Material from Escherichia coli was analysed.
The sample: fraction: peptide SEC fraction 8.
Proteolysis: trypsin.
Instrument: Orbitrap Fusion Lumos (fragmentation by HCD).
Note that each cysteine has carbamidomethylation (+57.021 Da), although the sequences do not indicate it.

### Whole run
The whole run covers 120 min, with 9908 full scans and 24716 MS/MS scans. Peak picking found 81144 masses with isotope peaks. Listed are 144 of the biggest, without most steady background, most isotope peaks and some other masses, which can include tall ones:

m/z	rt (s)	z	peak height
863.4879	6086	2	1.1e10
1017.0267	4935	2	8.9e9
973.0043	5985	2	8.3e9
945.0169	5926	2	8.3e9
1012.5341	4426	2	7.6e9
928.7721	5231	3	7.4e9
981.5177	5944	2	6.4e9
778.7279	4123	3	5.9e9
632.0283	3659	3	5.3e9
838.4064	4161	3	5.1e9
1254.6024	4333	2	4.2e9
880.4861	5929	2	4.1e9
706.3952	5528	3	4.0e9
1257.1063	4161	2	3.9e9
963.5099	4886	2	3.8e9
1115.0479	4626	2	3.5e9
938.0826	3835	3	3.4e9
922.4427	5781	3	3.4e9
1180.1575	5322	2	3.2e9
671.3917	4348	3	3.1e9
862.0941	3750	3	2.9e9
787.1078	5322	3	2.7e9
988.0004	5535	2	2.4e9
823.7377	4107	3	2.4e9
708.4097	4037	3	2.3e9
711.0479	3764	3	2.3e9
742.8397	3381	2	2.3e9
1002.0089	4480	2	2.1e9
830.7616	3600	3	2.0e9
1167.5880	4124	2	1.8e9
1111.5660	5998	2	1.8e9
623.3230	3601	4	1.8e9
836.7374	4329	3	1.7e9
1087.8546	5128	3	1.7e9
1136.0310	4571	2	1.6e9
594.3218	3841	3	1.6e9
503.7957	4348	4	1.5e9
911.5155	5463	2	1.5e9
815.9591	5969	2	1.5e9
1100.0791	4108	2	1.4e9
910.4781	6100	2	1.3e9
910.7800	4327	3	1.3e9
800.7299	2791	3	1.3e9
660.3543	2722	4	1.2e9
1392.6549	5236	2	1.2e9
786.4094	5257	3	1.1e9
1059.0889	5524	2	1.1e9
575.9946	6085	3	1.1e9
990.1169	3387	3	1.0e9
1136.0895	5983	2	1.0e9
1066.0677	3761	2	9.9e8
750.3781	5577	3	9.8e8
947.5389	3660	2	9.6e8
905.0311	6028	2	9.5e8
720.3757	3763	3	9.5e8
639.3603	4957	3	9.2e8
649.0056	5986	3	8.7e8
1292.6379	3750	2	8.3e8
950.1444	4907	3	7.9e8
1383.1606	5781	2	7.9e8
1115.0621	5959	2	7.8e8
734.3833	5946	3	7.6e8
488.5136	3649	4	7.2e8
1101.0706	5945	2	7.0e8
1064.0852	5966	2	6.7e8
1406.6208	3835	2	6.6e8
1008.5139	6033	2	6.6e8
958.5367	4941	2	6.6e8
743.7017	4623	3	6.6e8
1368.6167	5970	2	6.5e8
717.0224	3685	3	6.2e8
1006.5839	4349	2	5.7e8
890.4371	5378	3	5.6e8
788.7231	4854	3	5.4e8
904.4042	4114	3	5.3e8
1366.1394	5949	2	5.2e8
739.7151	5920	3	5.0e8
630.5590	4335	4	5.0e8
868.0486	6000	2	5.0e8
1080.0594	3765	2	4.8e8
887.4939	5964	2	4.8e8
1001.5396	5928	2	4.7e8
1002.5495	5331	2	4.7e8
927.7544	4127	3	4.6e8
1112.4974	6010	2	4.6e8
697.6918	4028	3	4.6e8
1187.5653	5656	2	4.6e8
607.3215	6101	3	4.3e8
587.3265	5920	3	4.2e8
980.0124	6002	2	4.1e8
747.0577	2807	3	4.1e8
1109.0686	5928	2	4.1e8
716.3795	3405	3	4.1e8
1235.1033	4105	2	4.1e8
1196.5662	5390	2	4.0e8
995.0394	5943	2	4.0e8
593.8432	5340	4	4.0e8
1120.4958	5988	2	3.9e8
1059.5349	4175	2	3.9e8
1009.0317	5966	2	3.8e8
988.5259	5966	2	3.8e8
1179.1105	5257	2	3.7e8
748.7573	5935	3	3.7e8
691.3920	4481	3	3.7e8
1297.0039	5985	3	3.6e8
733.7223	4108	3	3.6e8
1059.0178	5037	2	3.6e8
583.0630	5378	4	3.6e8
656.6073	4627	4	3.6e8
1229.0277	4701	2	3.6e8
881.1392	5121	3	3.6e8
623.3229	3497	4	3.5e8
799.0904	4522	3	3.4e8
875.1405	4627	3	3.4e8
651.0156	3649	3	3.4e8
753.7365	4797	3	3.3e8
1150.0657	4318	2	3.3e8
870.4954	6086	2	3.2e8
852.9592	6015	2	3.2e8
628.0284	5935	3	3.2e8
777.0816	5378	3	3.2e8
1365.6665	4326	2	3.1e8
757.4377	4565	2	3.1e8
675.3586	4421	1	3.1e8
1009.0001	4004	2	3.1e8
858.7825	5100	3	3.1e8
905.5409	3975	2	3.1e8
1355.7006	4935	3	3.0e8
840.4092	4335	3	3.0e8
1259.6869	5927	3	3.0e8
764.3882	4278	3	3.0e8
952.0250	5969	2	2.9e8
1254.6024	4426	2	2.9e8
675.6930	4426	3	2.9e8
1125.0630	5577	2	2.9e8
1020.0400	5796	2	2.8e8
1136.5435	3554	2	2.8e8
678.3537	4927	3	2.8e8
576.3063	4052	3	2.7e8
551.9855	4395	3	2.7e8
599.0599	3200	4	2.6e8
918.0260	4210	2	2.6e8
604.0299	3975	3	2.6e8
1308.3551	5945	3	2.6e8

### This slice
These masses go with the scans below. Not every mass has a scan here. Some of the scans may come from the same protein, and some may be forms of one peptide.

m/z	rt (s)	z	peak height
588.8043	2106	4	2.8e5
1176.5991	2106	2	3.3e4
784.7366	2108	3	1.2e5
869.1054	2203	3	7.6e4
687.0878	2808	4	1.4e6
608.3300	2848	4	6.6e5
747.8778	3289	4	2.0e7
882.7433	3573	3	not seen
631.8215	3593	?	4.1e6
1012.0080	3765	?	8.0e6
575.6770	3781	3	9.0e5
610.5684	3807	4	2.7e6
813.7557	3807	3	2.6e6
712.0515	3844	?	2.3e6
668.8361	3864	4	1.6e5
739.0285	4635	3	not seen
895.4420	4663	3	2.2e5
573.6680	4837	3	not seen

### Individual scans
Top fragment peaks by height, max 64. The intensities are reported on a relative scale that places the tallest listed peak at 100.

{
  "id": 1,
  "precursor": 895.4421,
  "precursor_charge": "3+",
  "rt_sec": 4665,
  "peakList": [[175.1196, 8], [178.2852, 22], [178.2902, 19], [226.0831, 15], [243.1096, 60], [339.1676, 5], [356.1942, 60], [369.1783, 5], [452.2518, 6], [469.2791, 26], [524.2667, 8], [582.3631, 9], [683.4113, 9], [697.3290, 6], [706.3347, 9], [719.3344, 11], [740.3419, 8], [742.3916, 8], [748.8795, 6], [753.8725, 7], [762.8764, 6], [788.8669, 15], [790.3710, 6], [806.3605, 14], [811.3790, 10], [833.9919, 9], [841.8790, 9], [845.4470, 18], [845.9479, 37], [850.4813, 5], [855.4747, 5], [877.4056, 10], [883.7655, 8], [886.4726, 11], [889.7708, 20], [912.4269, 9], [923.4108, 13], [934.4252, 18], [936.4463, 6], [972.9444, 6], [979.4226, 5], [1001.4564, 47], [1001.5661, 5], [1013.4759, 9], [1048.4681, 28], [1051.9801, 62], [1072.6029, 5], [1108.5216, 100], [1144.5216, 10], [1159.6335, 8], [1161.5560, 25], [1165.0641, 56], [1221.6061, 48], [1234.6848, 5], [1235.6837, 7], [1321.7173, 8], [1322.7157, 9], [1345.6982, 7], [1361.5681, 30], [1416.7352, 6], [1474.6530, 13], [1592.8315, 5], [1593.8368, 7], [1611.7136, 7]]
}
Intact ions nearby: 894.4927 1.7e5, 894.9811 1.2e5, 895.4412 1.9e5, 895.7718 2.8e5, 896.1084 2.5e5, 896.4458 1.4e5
Call: NQLIITGVYAHIGCMTTATDAFMR 99%
From: Enterobactin synthase component B (entB, P0ADI5)
Matched peaks: 175.1196 is y1, 524.2667 is y4, 740.3419 is y6, 811.3790 is y7, 912.4269 is y8, 1013.4759 is y9, 1144.5216 is y10, 1361.5681 is y12, 1474.6530 is y13, 1611.7136 is y14, 806.3605 is y14^2+, 841.8790 is y15^2+, 923.4108 is y16^2+, 972.9444 is y17^2+, 1001.4564 is y18^2+, 1051.9801 is y19^2+, 1108.5216 is y20^2+, 1165.0641 is y21^2+, 1221.6061 is y22^2+, 243.1096 is b2, 356.1942 is b3, 469.2791 is b4, 582.3631 is b5, 683.4113 is b6, 226.0831 is b2-NH3, 339.1676 is b3-NH3, 452.2518 is b4-NH3, 889.7708 is p-NH3^3+
Apparently also in the isolation window: IEKDWYTLM(ox)NTIINGSASEADAAR (3+), giving 719.3344 is y7, 790.3710 is y8, 877.4056 is y9, 934.4252 is y10, 936.4463 is b7, 1048.4681 is y11, 1161.5560 is y12

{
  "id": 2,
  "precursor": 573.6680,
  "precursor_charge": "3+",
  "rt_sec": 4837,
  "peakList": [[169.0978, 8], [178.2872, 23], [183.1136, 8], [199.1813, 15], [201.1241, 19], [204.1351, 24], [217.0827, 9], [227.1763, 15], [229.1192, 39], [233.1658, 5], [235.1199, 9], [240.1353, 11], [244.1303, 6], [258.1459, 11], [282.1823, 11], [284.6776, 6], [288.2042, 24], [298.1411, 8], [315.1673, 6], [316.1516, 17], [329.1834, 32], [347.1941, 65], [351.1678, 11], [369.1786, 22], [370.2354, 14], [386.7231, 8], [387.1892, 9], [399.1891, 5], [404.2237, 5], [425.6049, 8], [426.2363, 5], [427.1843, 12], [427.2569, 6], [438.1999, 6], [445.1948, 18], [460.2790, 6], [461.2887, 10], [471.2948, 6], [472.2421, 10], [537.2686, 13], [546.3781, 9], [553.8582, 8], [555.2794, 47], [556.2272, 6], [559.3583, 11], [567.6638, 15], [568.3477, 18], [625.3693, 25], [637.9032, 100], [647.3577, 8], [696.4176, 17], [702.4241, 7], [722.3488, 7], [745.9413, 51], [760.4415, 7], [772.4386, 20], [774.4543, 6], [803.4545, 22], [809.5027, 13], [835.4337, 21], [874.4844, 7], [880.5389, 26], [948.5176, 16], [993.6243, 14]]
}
Call: LDSEPALIALHSLLGR(me) 85%; alternatively something unlisted 15%
From: Ribosomal RNA large subunit methyltransferase K/L (rlmL, P75864)
Matched peaks: 559.3583 is y5, 696.4176 is y6, 809.5027 is y7, 880.5389 is y8, 993.6243 is y9, 553.8582 is y10^2+, 637.9032 is y12^2+, 702.4241 is y13^2+, 745.9413 is y14^2+, 803.4545 is y15^2+, 229.1192 is b2, 316.1516 is b3, 445.1948 is b4, 298.1411 is b3-H2O, 427.1843 is b4-H2O, 201.1241 is a2, 567.6638 is p-H2O^3+, 282.1823 is PAL internal

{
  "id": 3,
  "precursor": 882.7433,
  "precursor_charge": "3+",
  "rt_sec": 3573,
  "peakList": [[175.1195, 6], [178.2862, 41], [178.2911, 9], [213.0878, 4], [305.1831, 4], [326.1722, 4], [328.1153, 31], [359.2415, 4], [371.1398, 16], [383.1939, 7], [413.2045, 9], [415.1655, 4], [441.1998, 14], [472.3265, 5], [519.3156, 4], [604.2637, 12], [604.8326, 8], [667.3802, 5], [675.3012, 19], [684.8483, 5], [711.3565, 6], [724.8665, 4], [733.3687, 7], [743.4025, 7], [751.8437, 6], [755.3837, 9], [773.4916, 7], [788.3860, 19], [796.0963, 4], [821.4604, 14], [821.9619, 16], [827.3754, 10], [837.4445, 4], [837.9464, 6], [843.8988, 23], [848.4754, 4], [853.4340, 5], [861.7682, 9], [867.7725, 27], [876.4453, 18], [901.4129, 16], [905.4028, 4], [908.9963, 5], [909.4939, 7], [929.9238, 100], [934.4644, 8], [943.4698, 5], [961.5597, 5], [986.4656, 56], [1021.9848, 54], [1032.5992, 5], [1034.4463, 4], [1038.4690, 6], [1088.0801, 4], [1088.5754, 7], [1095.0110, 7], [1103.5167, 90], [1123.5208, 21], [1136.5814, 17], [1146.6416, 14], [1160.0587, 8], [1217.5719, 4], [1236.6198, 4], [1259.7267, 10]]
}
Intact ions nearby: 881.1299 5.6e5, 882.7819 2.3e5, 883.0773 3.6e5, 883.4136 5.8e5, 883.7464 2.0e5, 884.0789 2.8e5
Call: DPDIYAIGDCASCPRPEGGFVPPR 90%
From: Type II NADH:quinone oxidoreductase (ndh, P00393)
Matched peaks: 175.1195 is y1, 604.8326 is y11^2+, 684.8483 is y12^2+, 843.8988 is y15^2+, 901.4129 is y16^2+, 929.9238 is y17^2+, 986.4656 is y18^2+, 1021.9848 is y19^2+, 1103.5167 is y20^2+, 1160.0587 is y21^2+, 1217.5719 is y22^2+, 213.0878 is b2, 328.1153 is b3, 441.1998 is b4, 604.2637 is b5, 675.3012 is b6, 788.3860 is b7, 1095.0110 is y20-NH3^2+, 413.2045 is a4, 326.1722 is PDI internal

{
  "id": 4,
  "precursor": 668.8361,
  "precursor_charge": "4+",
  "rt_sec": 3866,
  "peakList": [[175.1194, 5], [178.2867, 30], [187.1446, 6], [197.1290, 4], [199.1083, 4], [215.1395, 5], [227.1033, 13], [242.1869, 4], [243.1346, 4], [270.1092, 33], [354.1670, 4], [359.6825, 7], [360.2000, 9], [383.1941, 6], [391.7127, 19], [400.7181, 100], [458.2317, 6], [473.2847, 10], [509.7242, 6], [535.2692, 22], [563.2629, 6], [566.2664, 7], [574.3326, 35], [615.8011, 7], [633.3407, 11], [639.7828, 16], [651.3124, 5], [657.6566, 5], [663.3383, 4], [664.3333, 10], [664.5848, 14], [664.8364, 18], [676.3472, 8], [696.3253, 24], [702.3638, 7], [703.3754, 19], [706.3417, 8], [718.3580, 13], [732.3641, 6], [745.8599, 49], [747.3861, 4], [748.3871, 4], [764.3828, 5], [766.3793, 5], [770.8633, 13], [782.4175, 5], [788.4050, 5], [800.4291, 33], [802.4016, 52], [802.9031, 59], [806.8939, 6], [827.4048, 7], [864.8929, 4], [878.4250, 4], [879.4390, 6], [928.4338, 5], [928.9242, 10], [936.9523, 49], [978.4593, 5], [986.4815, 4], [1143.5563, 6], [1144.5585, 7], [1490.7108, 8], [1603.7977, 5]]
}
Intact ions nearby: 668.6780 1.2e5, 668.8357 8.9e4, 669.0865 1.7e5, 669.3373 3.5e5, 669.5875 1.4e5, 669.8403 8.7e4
Call: YPHEGWEHIEIVLPGDPETLNAR 99%
From: Protein YecM (yecM, P52007)
Matched peaks: 175.1194 is y1, 360.2000 is y3, 473.2847 is y4, 574.3326 is y5, 703.3754 is y6, 800.4291 is y7, 400.7181 is y7^2+, 458.2317 is y8^2+, 535.2692 is y10^2+, 639.7828 is b10^2+, 696.3253 is b11^2+, 1490.7108 is b12, 745.8599 is b12^2+, 1603.7977 is b13, 802.4016 is b13^2+, 879.4390 is b15^2+, 936.9523 is b16^2+, 782.4175 is y7-H2O, 391.7127 is y7-H2O^2+, 664.3333 is p-H2O^4+, 664.5848 is p-NH3^4+, 187.1446 is TL-CO internal, 197.1290 is TL-H2O internal, 199.1083 is PE-CO internal, 215.1395 is TL internal, 227.1033 is PE internal, 243.1346 is IE internal, 270.1092 is PGD internal, 383.1941 is LPGD internal, 664.8364 is p-NH3^4+ isotope, 802.9031 is b13^2+ isotope

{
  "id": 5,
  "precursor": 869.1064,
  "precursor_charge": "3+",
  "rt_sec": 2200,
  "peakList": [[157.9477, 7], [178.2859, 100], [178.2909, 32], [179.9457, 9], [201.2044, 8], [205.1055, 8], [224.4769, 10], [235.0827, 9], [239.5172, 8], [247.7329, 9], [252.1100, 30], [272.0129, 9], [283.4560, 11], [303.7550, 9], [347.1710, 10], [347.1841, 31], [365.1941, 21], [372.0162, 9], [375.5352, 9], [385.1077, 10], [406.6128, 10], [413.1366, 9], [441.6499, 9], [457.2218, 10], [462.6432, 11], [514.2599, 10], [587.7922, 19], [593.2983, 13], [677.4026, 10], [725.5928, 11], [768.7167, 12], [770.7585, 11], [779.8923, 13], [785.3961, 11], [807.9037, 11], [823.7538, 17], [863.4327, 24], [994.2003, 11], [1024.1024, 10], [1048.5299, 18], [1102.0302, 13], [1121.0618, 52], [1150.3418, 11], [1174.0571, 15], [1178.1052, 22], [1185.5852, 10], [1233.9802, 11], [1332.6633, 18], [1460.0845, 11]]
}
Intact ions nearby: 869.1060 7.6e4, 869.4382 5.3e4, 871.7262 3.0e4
Call: HNLPHNSLNFVFHGGSGSTAQE(me)IK 35%; alternatively something unlisted 65%
From: Fructose-bisphosphate aldolase class 2 (fbaA, P0AB72), if the peptide is right
Matched peaks: 1048.5299 is y11, 1185.5852 is y12, 593.2983 is y12^2+, 1332.6633 is y13, 1121.0618 is y21^2+, 252.1100 is b2, 365.1941 is b3, 514.2599 is b9^2+, 587.7922 is b10^2+, 807.9037 is b14^2+, 1102.0302 is b21^2+, 235.0827 is b2-NH3, 347.1841 is b3-H2O, 863.4327 is p-NH3^3+

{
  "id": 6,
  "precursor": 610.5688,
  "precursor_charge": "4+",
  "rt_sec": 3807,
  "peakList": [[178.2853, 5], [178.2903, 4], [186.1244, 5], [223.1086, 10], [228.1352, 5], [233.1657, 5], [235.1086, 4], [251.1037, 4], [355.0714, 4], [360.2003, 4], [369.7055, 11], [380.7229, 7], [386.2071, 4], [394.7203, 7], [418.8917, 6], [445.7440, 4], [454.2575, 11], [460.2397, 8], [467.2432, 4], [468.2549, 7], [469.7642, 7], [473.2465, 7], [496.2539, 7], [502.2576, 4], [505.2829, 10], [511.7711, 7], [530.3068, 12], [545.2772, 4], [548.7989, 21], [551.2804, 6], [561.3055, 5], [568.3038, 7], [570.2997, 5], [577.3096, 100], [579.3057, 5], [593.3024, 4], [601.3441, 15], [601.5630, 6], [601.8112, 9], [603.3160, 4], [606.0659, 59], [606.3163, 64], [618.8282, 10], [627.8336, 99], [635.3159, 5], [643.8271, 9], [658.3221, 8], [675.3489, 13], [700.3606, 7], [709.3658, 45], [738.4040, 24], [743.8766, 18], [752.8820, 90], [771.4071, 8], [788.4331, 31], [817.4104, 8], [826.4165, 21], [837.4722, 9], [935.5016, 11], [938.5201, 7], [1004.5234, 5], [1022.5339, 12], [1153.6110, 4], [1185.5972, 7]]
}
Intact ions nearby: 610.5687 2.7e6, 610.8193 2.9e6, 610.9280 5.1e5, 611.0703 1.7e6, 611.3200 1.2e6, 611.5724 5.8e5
Call: GKDFLNLFSYTGSATVHAGLGGAR 99%
From: Ribosomal RNA large subunit methyltransferase K/L (rlmL, P75864)
Matched peaks: 360.2003 is y4, 530.3068 is y6, 601.3441 is y7, 738.4040 is y8, 369.7055 is y8^2+, 837.4722 is y9, 938.5201 is y10, 469.7642 is y10^2+, 505.2829 is y11^2+, 548.7989 is y12^2+, 1153.6110 is y13, 577.3096 is y13^2+, 627.8336 is y14^2+, 418.8917 is y14^3+, 709.3658 is y15^2+, 473.2465 is y15^3+, 752.8820 is y16^2+, 502.2576 is y16^3+, 826.4165 is y17^2+, 551.2804 is y17^3+, 186.1244 is b2, 561.3055 is b5, 675.3489 is b6, 788.4331 is b7, 394.7203 is b7^2+, 935.5016 is b8, 468.2549 is b8^2+, 1022.5339 is b9, 511.7711 is b9^2+, 1185.5972 is b10, 593.3024 is b10^2+, 643.8271 is b11^2+, 568.3038 is y13-H2O^2+, 618.8282 is y14-H2O^2+, 700.3606 is y15-H2O^2+, 743.8766 is y16-H2O^2+, 817.4104 is y17-H2O^2+, 658.3221 is b6-NH3, 771.4071 is b7-NH3, 386.2071 is b7-NH3^2+, 1004.5234 is b9-H2O, 635.3159 is b11-NH3^2+, 606.0659 is p-H2O^4+, 606.3163 is p-NH3^4+, 223.1086 is SY-CO internal, 228.1352 is LN internal, 235.1086 is FS internal, 251.1037 is SY internal

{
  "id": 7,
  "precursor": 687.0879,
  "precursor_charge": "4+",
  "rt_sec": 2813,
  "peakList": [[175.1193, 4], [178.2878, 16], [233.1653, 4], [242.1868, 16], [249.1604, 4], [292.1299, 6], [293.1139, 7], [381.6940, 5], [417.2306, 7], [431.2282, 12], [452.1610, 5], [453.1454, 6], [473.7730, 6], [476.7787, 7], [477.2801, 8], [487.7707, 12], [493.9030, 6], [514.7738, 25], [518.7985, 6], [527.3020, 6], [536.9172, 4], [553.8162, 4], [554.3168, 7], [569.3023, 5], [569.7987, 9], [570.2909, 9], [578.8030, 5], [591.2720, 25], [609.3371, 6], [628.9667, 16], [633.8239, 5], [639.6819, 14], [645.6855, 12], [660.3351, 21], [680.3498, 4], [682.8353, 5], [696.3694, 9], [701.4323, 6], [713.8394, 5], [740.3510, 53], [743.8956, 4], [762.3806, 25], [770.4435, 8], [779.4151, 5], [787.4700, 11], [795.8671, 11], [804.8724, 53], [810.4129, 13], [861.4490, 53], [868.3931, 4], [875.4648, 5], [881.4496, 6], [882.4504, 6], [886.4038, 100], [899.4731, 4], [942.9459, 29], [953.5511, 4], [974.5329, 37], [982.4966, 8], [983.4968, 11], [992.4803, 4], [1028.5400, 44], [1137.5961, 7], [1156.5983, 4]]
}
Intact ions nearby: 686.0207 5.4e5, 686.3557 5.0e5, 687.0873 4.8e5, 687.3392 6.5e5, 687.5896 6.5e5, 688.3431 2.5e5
Call: VKENAGYVIYECYQPDDGDKLIR 90%
From: Ribosomal RNA large subunit methyltransferase M (rlmM, P0ADR7)
Matched peaks: 175.1193 is y1, 701.4323 is y6, 1028.5400 is y9, 514.7738 is y9^2+, 1156.5983 is y10, 578.8030 is y10^2+, 660.3351 is y11^2+, 740.3510 is y12^2+, 493.9030 is y12^3+, 804.8724 is y13^2+, 536.9172 is y13^3+, 886.4038 is y14^2+, 591.2720 is y14^3+, 942.9459 is y15^2+, 628.9667 is y15^3+, 992.4803 is y16^2+, 762.3806 is b7, 381.6940 is b7^2+, 861.4490 is b8, 431.2282 is b8^2+, 974.5329 is b9, 487.7707 is b9^2+, 1137.5961 is b10, 569.3023 is b10^2+, 633.8239 is b11^2+, 713.8394 is b12^2+, 569.7987 is y10-H2O^2+, 570.2909 is y10-NH3^2+, 795.8671 is y13-H2O^2+, 682.8353 is p-NH3^4+, 242.1868 is KL internal, 292.1299 is YQ internal, 293.1139 is YE internal, 452.1610 is CYQ internal, 453.1454 is YEC internal

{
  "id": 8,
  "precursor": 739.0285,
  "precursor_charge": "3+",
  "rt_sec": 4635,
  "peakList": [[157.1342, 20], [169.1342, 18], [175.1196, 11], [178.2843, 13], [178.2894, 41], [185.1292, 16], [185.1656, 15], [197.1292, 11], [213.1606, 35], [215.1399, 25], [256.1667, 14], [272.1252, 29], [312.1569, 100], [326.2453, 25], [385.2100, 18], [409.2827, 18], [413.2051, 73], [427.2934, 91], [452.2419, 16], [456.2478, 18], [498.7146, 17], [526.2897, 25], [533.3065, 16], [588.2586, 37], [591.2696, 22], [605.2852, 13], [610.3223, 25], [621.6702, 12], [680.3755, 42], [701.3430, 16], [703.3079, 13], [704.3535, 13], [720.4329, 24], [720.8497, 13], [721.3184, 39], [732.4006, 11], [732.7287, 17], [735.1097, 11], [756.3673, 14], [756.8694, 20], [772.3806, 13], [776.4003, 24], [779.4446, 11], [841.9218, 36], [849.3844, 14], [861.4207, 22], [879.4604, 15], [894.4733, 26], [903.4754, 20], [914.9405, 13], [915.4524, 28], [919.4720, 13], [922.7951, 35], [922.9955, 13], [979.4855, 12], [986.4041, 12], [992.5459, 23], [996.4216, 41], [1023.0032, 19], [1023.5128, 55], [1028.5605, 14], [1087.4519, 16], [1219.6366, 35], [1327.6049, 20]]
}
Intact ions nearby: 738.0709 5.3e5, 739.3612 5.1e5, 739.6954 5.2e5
Call: GDVLADGPSTDLGELAVGQNMR 40%; alternatively something unlisted 60%
Matched peaks: 175.1196 is y1, 605.2852 is y5, 704.3535 is y6, 272.1252 is b3, 385.2100 is b4, 456.2478 is b5, 1327.6049 is b14, 588.2586 is y5-NH3

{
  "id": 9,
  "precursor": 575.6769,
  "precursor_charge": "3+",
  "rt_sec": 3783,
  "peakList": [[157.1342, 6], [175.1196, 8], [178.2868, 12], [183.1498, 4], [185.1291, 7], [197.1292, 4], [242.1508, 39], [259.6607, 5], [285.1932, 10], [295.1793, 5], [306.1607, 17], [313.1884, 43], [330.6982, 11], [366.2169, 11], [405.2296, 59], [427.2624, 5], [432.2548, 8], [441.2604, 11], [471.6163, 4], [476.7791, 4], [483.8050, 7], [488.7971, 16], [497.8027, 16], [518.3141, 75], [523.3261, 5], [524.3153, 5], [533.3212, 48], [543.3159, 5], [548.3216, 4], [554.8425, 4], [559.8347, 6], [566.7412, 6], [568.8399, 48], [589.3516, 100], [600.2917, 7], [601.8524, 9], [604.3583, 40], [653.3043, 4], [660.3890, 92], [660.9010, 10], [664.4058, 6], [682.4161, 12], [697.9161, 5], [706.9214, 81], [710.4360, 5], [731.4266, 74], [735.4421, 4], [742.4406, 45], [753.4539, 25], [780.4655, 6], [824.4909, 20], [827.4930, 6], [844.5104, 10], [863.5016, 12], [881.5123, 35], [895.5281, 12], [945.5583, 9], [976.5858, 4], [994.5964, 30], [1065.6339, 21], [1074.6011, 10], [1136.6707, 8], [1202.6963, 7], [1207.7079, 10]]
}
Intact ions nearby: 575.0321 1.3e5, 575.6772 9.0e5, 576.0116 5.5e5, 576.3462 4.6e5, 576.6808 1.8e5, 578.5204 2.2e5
Call: AGIAPIKETLAAAIVMR 99%
From: Ribosomal RNA large subunit methyltransferase K/L (rlmL, P75864)
Matched peaks: 175.1196 is y1, 306.1607 is y2, 405.2296 is y3, 518.3141 is y4, 259.6607 is y4^2+, 589.3516 is y5, 295.1793 is y5^2+, 660.3890 is y6, 330.6982 is y6^2+, 731.4266 is y7, 366.2169 is y7^2+, 844.5104 is y8, 945.5583 is y9, 1074.6011 is y10, 1202.6963 is y11, 601.8524 is y11^2+, 706.9214 is y13^2+, 742.4406 is y14^2+, 827.4930 is y16^2+, 242.1508 is b3, 313.1884 is b4, 523.3261 is b6, 780.4655 is b8, 881.5123 is b9, 441.2604 is b9^2+, 994.5964 is b10, 497.8027 is b10^2+, 1065.6339 is b11, 533.3212 is b11^2+, 1136.6707 is b12, 568.8399 is b12^2+, 1207.7079 is b13, 604.3583 is b13^2+, 660.9010 is b14^2+, 710.4360 is b15^2+, 697.9161 is y13-H2O^2+, 863.5016 is b9-H2O, 432.2548 is b9-H2O^2+, 976.5858 is b10-H2O, 488.7971 is b10-H2O^2+, 524.3153 is b11-H2O^2+, 559.8347 is b12-H2O^2+, 285.1932 is a4, 157.1342 is IA-CO internal, 185.1291 is IA internal, 682.4161 is PIKETL internal

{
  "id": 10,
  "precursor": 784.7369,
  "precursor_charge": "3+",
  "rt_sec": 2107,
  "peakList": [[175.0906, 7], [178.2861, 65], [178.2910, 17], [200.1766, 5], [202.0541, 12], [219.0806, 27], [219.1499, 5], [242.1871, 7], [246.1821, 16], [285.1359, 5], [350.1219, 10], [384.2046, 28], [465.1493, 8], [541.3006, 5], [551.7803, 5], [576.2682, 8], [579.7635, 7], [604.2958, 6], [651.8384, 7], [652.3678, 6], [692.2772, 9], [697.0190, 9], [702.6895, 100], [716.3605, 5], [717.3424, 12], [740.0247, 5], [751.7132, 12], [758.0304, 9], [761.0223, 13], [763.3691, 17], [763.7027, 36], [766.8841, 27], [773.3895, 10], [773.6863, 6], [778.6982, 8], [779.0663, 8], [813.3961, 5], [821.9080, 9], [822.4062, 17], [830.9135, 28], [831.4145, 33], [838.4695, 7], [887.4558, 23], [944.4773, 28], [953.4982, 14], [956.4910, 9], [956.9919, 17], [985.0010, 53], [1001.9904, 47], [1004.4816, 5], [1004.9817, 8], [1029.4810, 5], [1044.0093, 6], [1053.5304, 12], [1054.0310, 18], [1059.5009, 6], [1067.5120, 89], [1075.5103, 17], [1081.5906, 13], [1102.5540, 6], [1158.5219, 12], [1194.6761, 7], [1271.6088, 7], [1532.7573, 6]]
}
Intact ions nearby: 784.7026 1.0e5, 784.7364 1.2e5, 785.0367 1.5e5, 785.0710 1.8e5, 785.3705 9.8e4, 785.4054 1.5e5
Call: VFHGGSGSTAQEIKDSVSYGVVK 99%
From: Fructose-bisphosphate aldolase class 2 (fbaA, P0AB72)
Matched peaks: 246.1821 is y2, 652.3678 is y6, 838.4695 is y8, 953.4982 is y9, 1081.5906 is y10, 541.3006 is y10^2+, 1194.6761 is y11, 956.4910 is y19^2+, 985.0010 is y20^2+, 1053.5304 is y21^2+, 702.6895 is y21^3+, 751.7132 is y22^3+, 384.2046 is b3, 1029.4810 is b11, 1158.5219 is b12, 579.7635 is b12^2+, 1271.6088 is b13, 1004.4816 is b20^2+, 219.1499 is a2, 779.0663 is p-NH3^3+, 956.9919 is y19^2+ isotope, 1004.9817 is b20^2+ isotope, 1054.0310 is y21^2+ isotope

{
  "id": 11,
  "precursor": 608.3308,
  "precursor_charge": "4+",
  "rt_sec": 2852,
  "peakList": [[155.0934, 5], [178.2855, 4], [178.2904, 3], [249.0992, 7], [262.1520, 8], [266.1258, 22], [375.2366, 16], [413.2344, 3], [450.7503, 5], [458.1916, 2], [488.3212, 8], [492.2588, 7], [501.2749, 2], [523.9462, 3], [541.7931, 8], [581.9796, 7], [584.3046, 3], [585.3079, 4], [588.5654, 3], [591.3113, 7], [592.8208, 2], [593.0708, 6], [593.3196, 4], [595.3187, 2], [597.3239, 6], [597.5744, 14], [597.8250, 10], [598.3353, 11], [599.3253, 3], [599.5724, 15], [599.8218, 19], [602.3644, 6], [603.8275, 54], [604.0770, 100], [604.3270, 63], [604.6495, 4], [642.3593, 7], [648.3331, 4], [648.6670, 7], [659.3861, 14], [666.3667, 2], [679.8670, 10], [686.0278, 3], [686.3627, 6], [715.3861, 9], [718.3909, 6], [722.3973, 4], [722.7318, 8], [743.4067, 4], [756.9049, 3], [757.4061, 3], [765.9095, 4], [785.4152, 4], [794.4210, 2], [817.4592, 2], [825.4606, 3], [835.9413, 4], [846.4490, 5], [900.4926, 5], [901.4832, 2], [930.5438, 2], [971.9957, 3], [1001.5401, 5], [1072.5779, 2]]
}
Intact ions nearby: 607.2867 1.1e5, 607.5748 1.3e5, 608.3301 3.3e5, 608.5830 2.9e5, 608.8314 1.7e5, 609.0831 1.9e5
Call: HQPLLEQHVLYATGT(-h2o)TGNLISR 80%; alternatively HQPLLEQHVLYATGTT(-h2o)GNLISR 10%; alternatively something unlisted 10%
The fragments leave the site open.
From: Methylglyoxal synthase (mgsA, P0A732)
Matched peaks, assuming the first: 262.1520 is y2, 375.2366 is y3, 488.3212 is y4, 602.3644 is y5, 659.3861 is y6, 900.4926 is y9, 450.7503 is y9^2+, 1001.5401 is y10, 501.2749 is y10^2+, 1072.5779 is y11, 722.3973 is y20^3+, 266.1258 is b2, 718.3909 is b6, 846.4490 is b7, 492.2588 is b8^2+, 541.7931 is b9^2+, 598.3353 is b10^2+, 679.8670 is b11^2+, 715.3861 is b12^2+, 765.9095 is b13^2+, 794.4210 is b14^2+, 835.9413 is b15^2+, 591.3113 is b16^3+, 971.9957 is b18^2+, 648.3331 is b18^3+, 686.0278 is b19^3+, 642.3593 is y6-NH3, 743.4067 is y7-NH3, 825.4606 is y8-H2O, 413.2344 is y8-H2O^2+, 249.0992 is b2-NH3, 756.9049 is b13-H2O^2+, 785.4152 is b14-H2O^2+, 603.8275 is p-H2O^4+, 604.0770 is p-NH3^4+, 604.3270 is p-NH3^4+ isotope, 648.6670 is b18^3+ isotope, 686.3627 is b19^3+ isotope, 722.7318 is y20^3+ isotope, 757.4061 is b13-H2O^2+ isotope

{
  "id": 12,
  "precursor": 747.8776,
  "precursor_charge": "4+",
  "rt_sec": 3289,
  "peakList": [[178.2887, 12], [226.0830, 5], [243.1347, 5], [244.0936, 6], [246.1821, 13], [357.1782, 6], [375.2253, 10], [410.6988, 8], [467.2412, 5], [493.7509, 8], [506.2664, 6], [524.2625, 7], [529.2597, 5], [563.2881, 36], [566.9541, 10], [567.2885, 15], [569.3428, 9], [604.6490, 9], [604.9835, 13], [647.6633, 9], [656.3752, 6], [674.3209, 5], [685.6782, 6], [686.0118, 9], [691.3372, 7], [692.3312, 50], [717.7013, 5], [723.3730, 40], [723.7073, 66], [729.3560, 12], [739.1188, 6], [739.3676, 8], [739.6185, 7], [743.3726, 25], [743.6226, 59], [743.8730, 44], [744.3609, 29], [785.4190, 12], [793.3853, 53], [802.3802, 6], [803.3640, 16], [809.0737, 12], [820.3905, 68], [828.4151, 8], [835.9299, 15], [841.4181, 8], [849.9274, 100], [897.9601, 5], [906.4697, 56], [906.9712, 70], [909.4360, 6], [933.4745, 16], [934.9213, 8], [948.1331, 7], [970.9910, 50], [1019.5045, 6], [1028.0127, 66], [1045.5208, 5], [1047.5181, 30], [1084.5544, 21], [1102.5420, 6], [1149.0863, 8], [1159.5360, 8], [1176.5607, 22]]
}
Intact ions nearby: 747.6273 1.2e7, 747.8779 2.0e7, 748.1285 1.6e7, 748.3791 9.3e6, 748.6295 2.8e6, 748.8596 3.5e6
Call: none found
Some peaks fit a peptide that may have been co-isolated: RAVIESENSAERDQLLENLQEGMEVK (4+), giving 246.1821 is y2, 375.2253 is y3, 506.2664 is y4, 563.2881 is y5, 569.3428 is b5, 656.3752 is b6, 692.3312 is y6, 785.4190 is b7, 820.3905 is y7, 933.4745 is y8, 1047.5181 is y9, 1176.5607 is y10

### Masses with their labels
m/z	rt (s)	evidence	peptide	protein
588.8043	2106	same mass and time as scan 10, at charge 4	VFHGGSGSTAQEIKDSVSYGVVK	fbaA
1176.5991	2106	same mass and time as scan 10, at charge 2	VFHGGSGSTAQEIKDSVSYGVVK	fbaA
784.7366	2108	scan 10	VFHGGSGSTAQEIKDSVSYGVVK	fbaA
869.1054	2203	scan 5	HNLPHNSLNFVFHGGSGSTAQE(me)IK (only a guess)	fbaA, if the peptide is right
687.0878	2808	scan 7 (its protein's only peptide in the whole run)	VKENAGYVIYECYQPDDGDKLIR	rlmM (rests on one peptide)
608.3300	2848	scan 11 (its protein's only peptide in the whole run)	HQPLLEQHVLYATGT(-h2o)TGNLISR (site uncertain)	mgsA (rests on one peptide)
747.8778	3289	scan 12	unknown	-
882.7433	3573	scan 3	DPDIYAIGDCASCPRPEGGFVPPR	ndh
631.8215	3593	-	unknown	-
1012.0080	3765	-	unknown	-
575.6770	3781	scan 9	AGIAPIKETLAAAIVMR	rlmL
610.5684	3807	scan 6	GKDFLNLFSYTGSATVHAGLGGAR	rlmL
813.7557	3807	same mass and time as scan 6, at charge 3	GKDFLNLFSYTGSATVHAGLGGAR	rlmL
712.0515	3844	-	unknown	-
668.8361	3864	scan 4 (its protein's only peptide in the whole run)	YPHEGWEHIEIVLPGDPETLNAR	yecM (rests on one peptide)
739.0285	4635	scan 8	GDVLADGPSTDLGELAVGQNMR (only a guess)	-
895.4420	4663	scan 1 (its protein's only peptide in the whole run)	NQLIITGVYAHIGCMTTATDAFMR	entB (rests on one peptide)
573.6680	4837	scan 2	LDSEPALIALHSLLGR(me)	rlmL

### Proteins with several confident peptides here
- Scans 2, 6 and 9: 3 peptides of Ribosomal RNA large subunit methyltransferase K/L (rlmL, P75864). These scans cover residues 168-184, 316-331 and 539-562 of its 702 residues.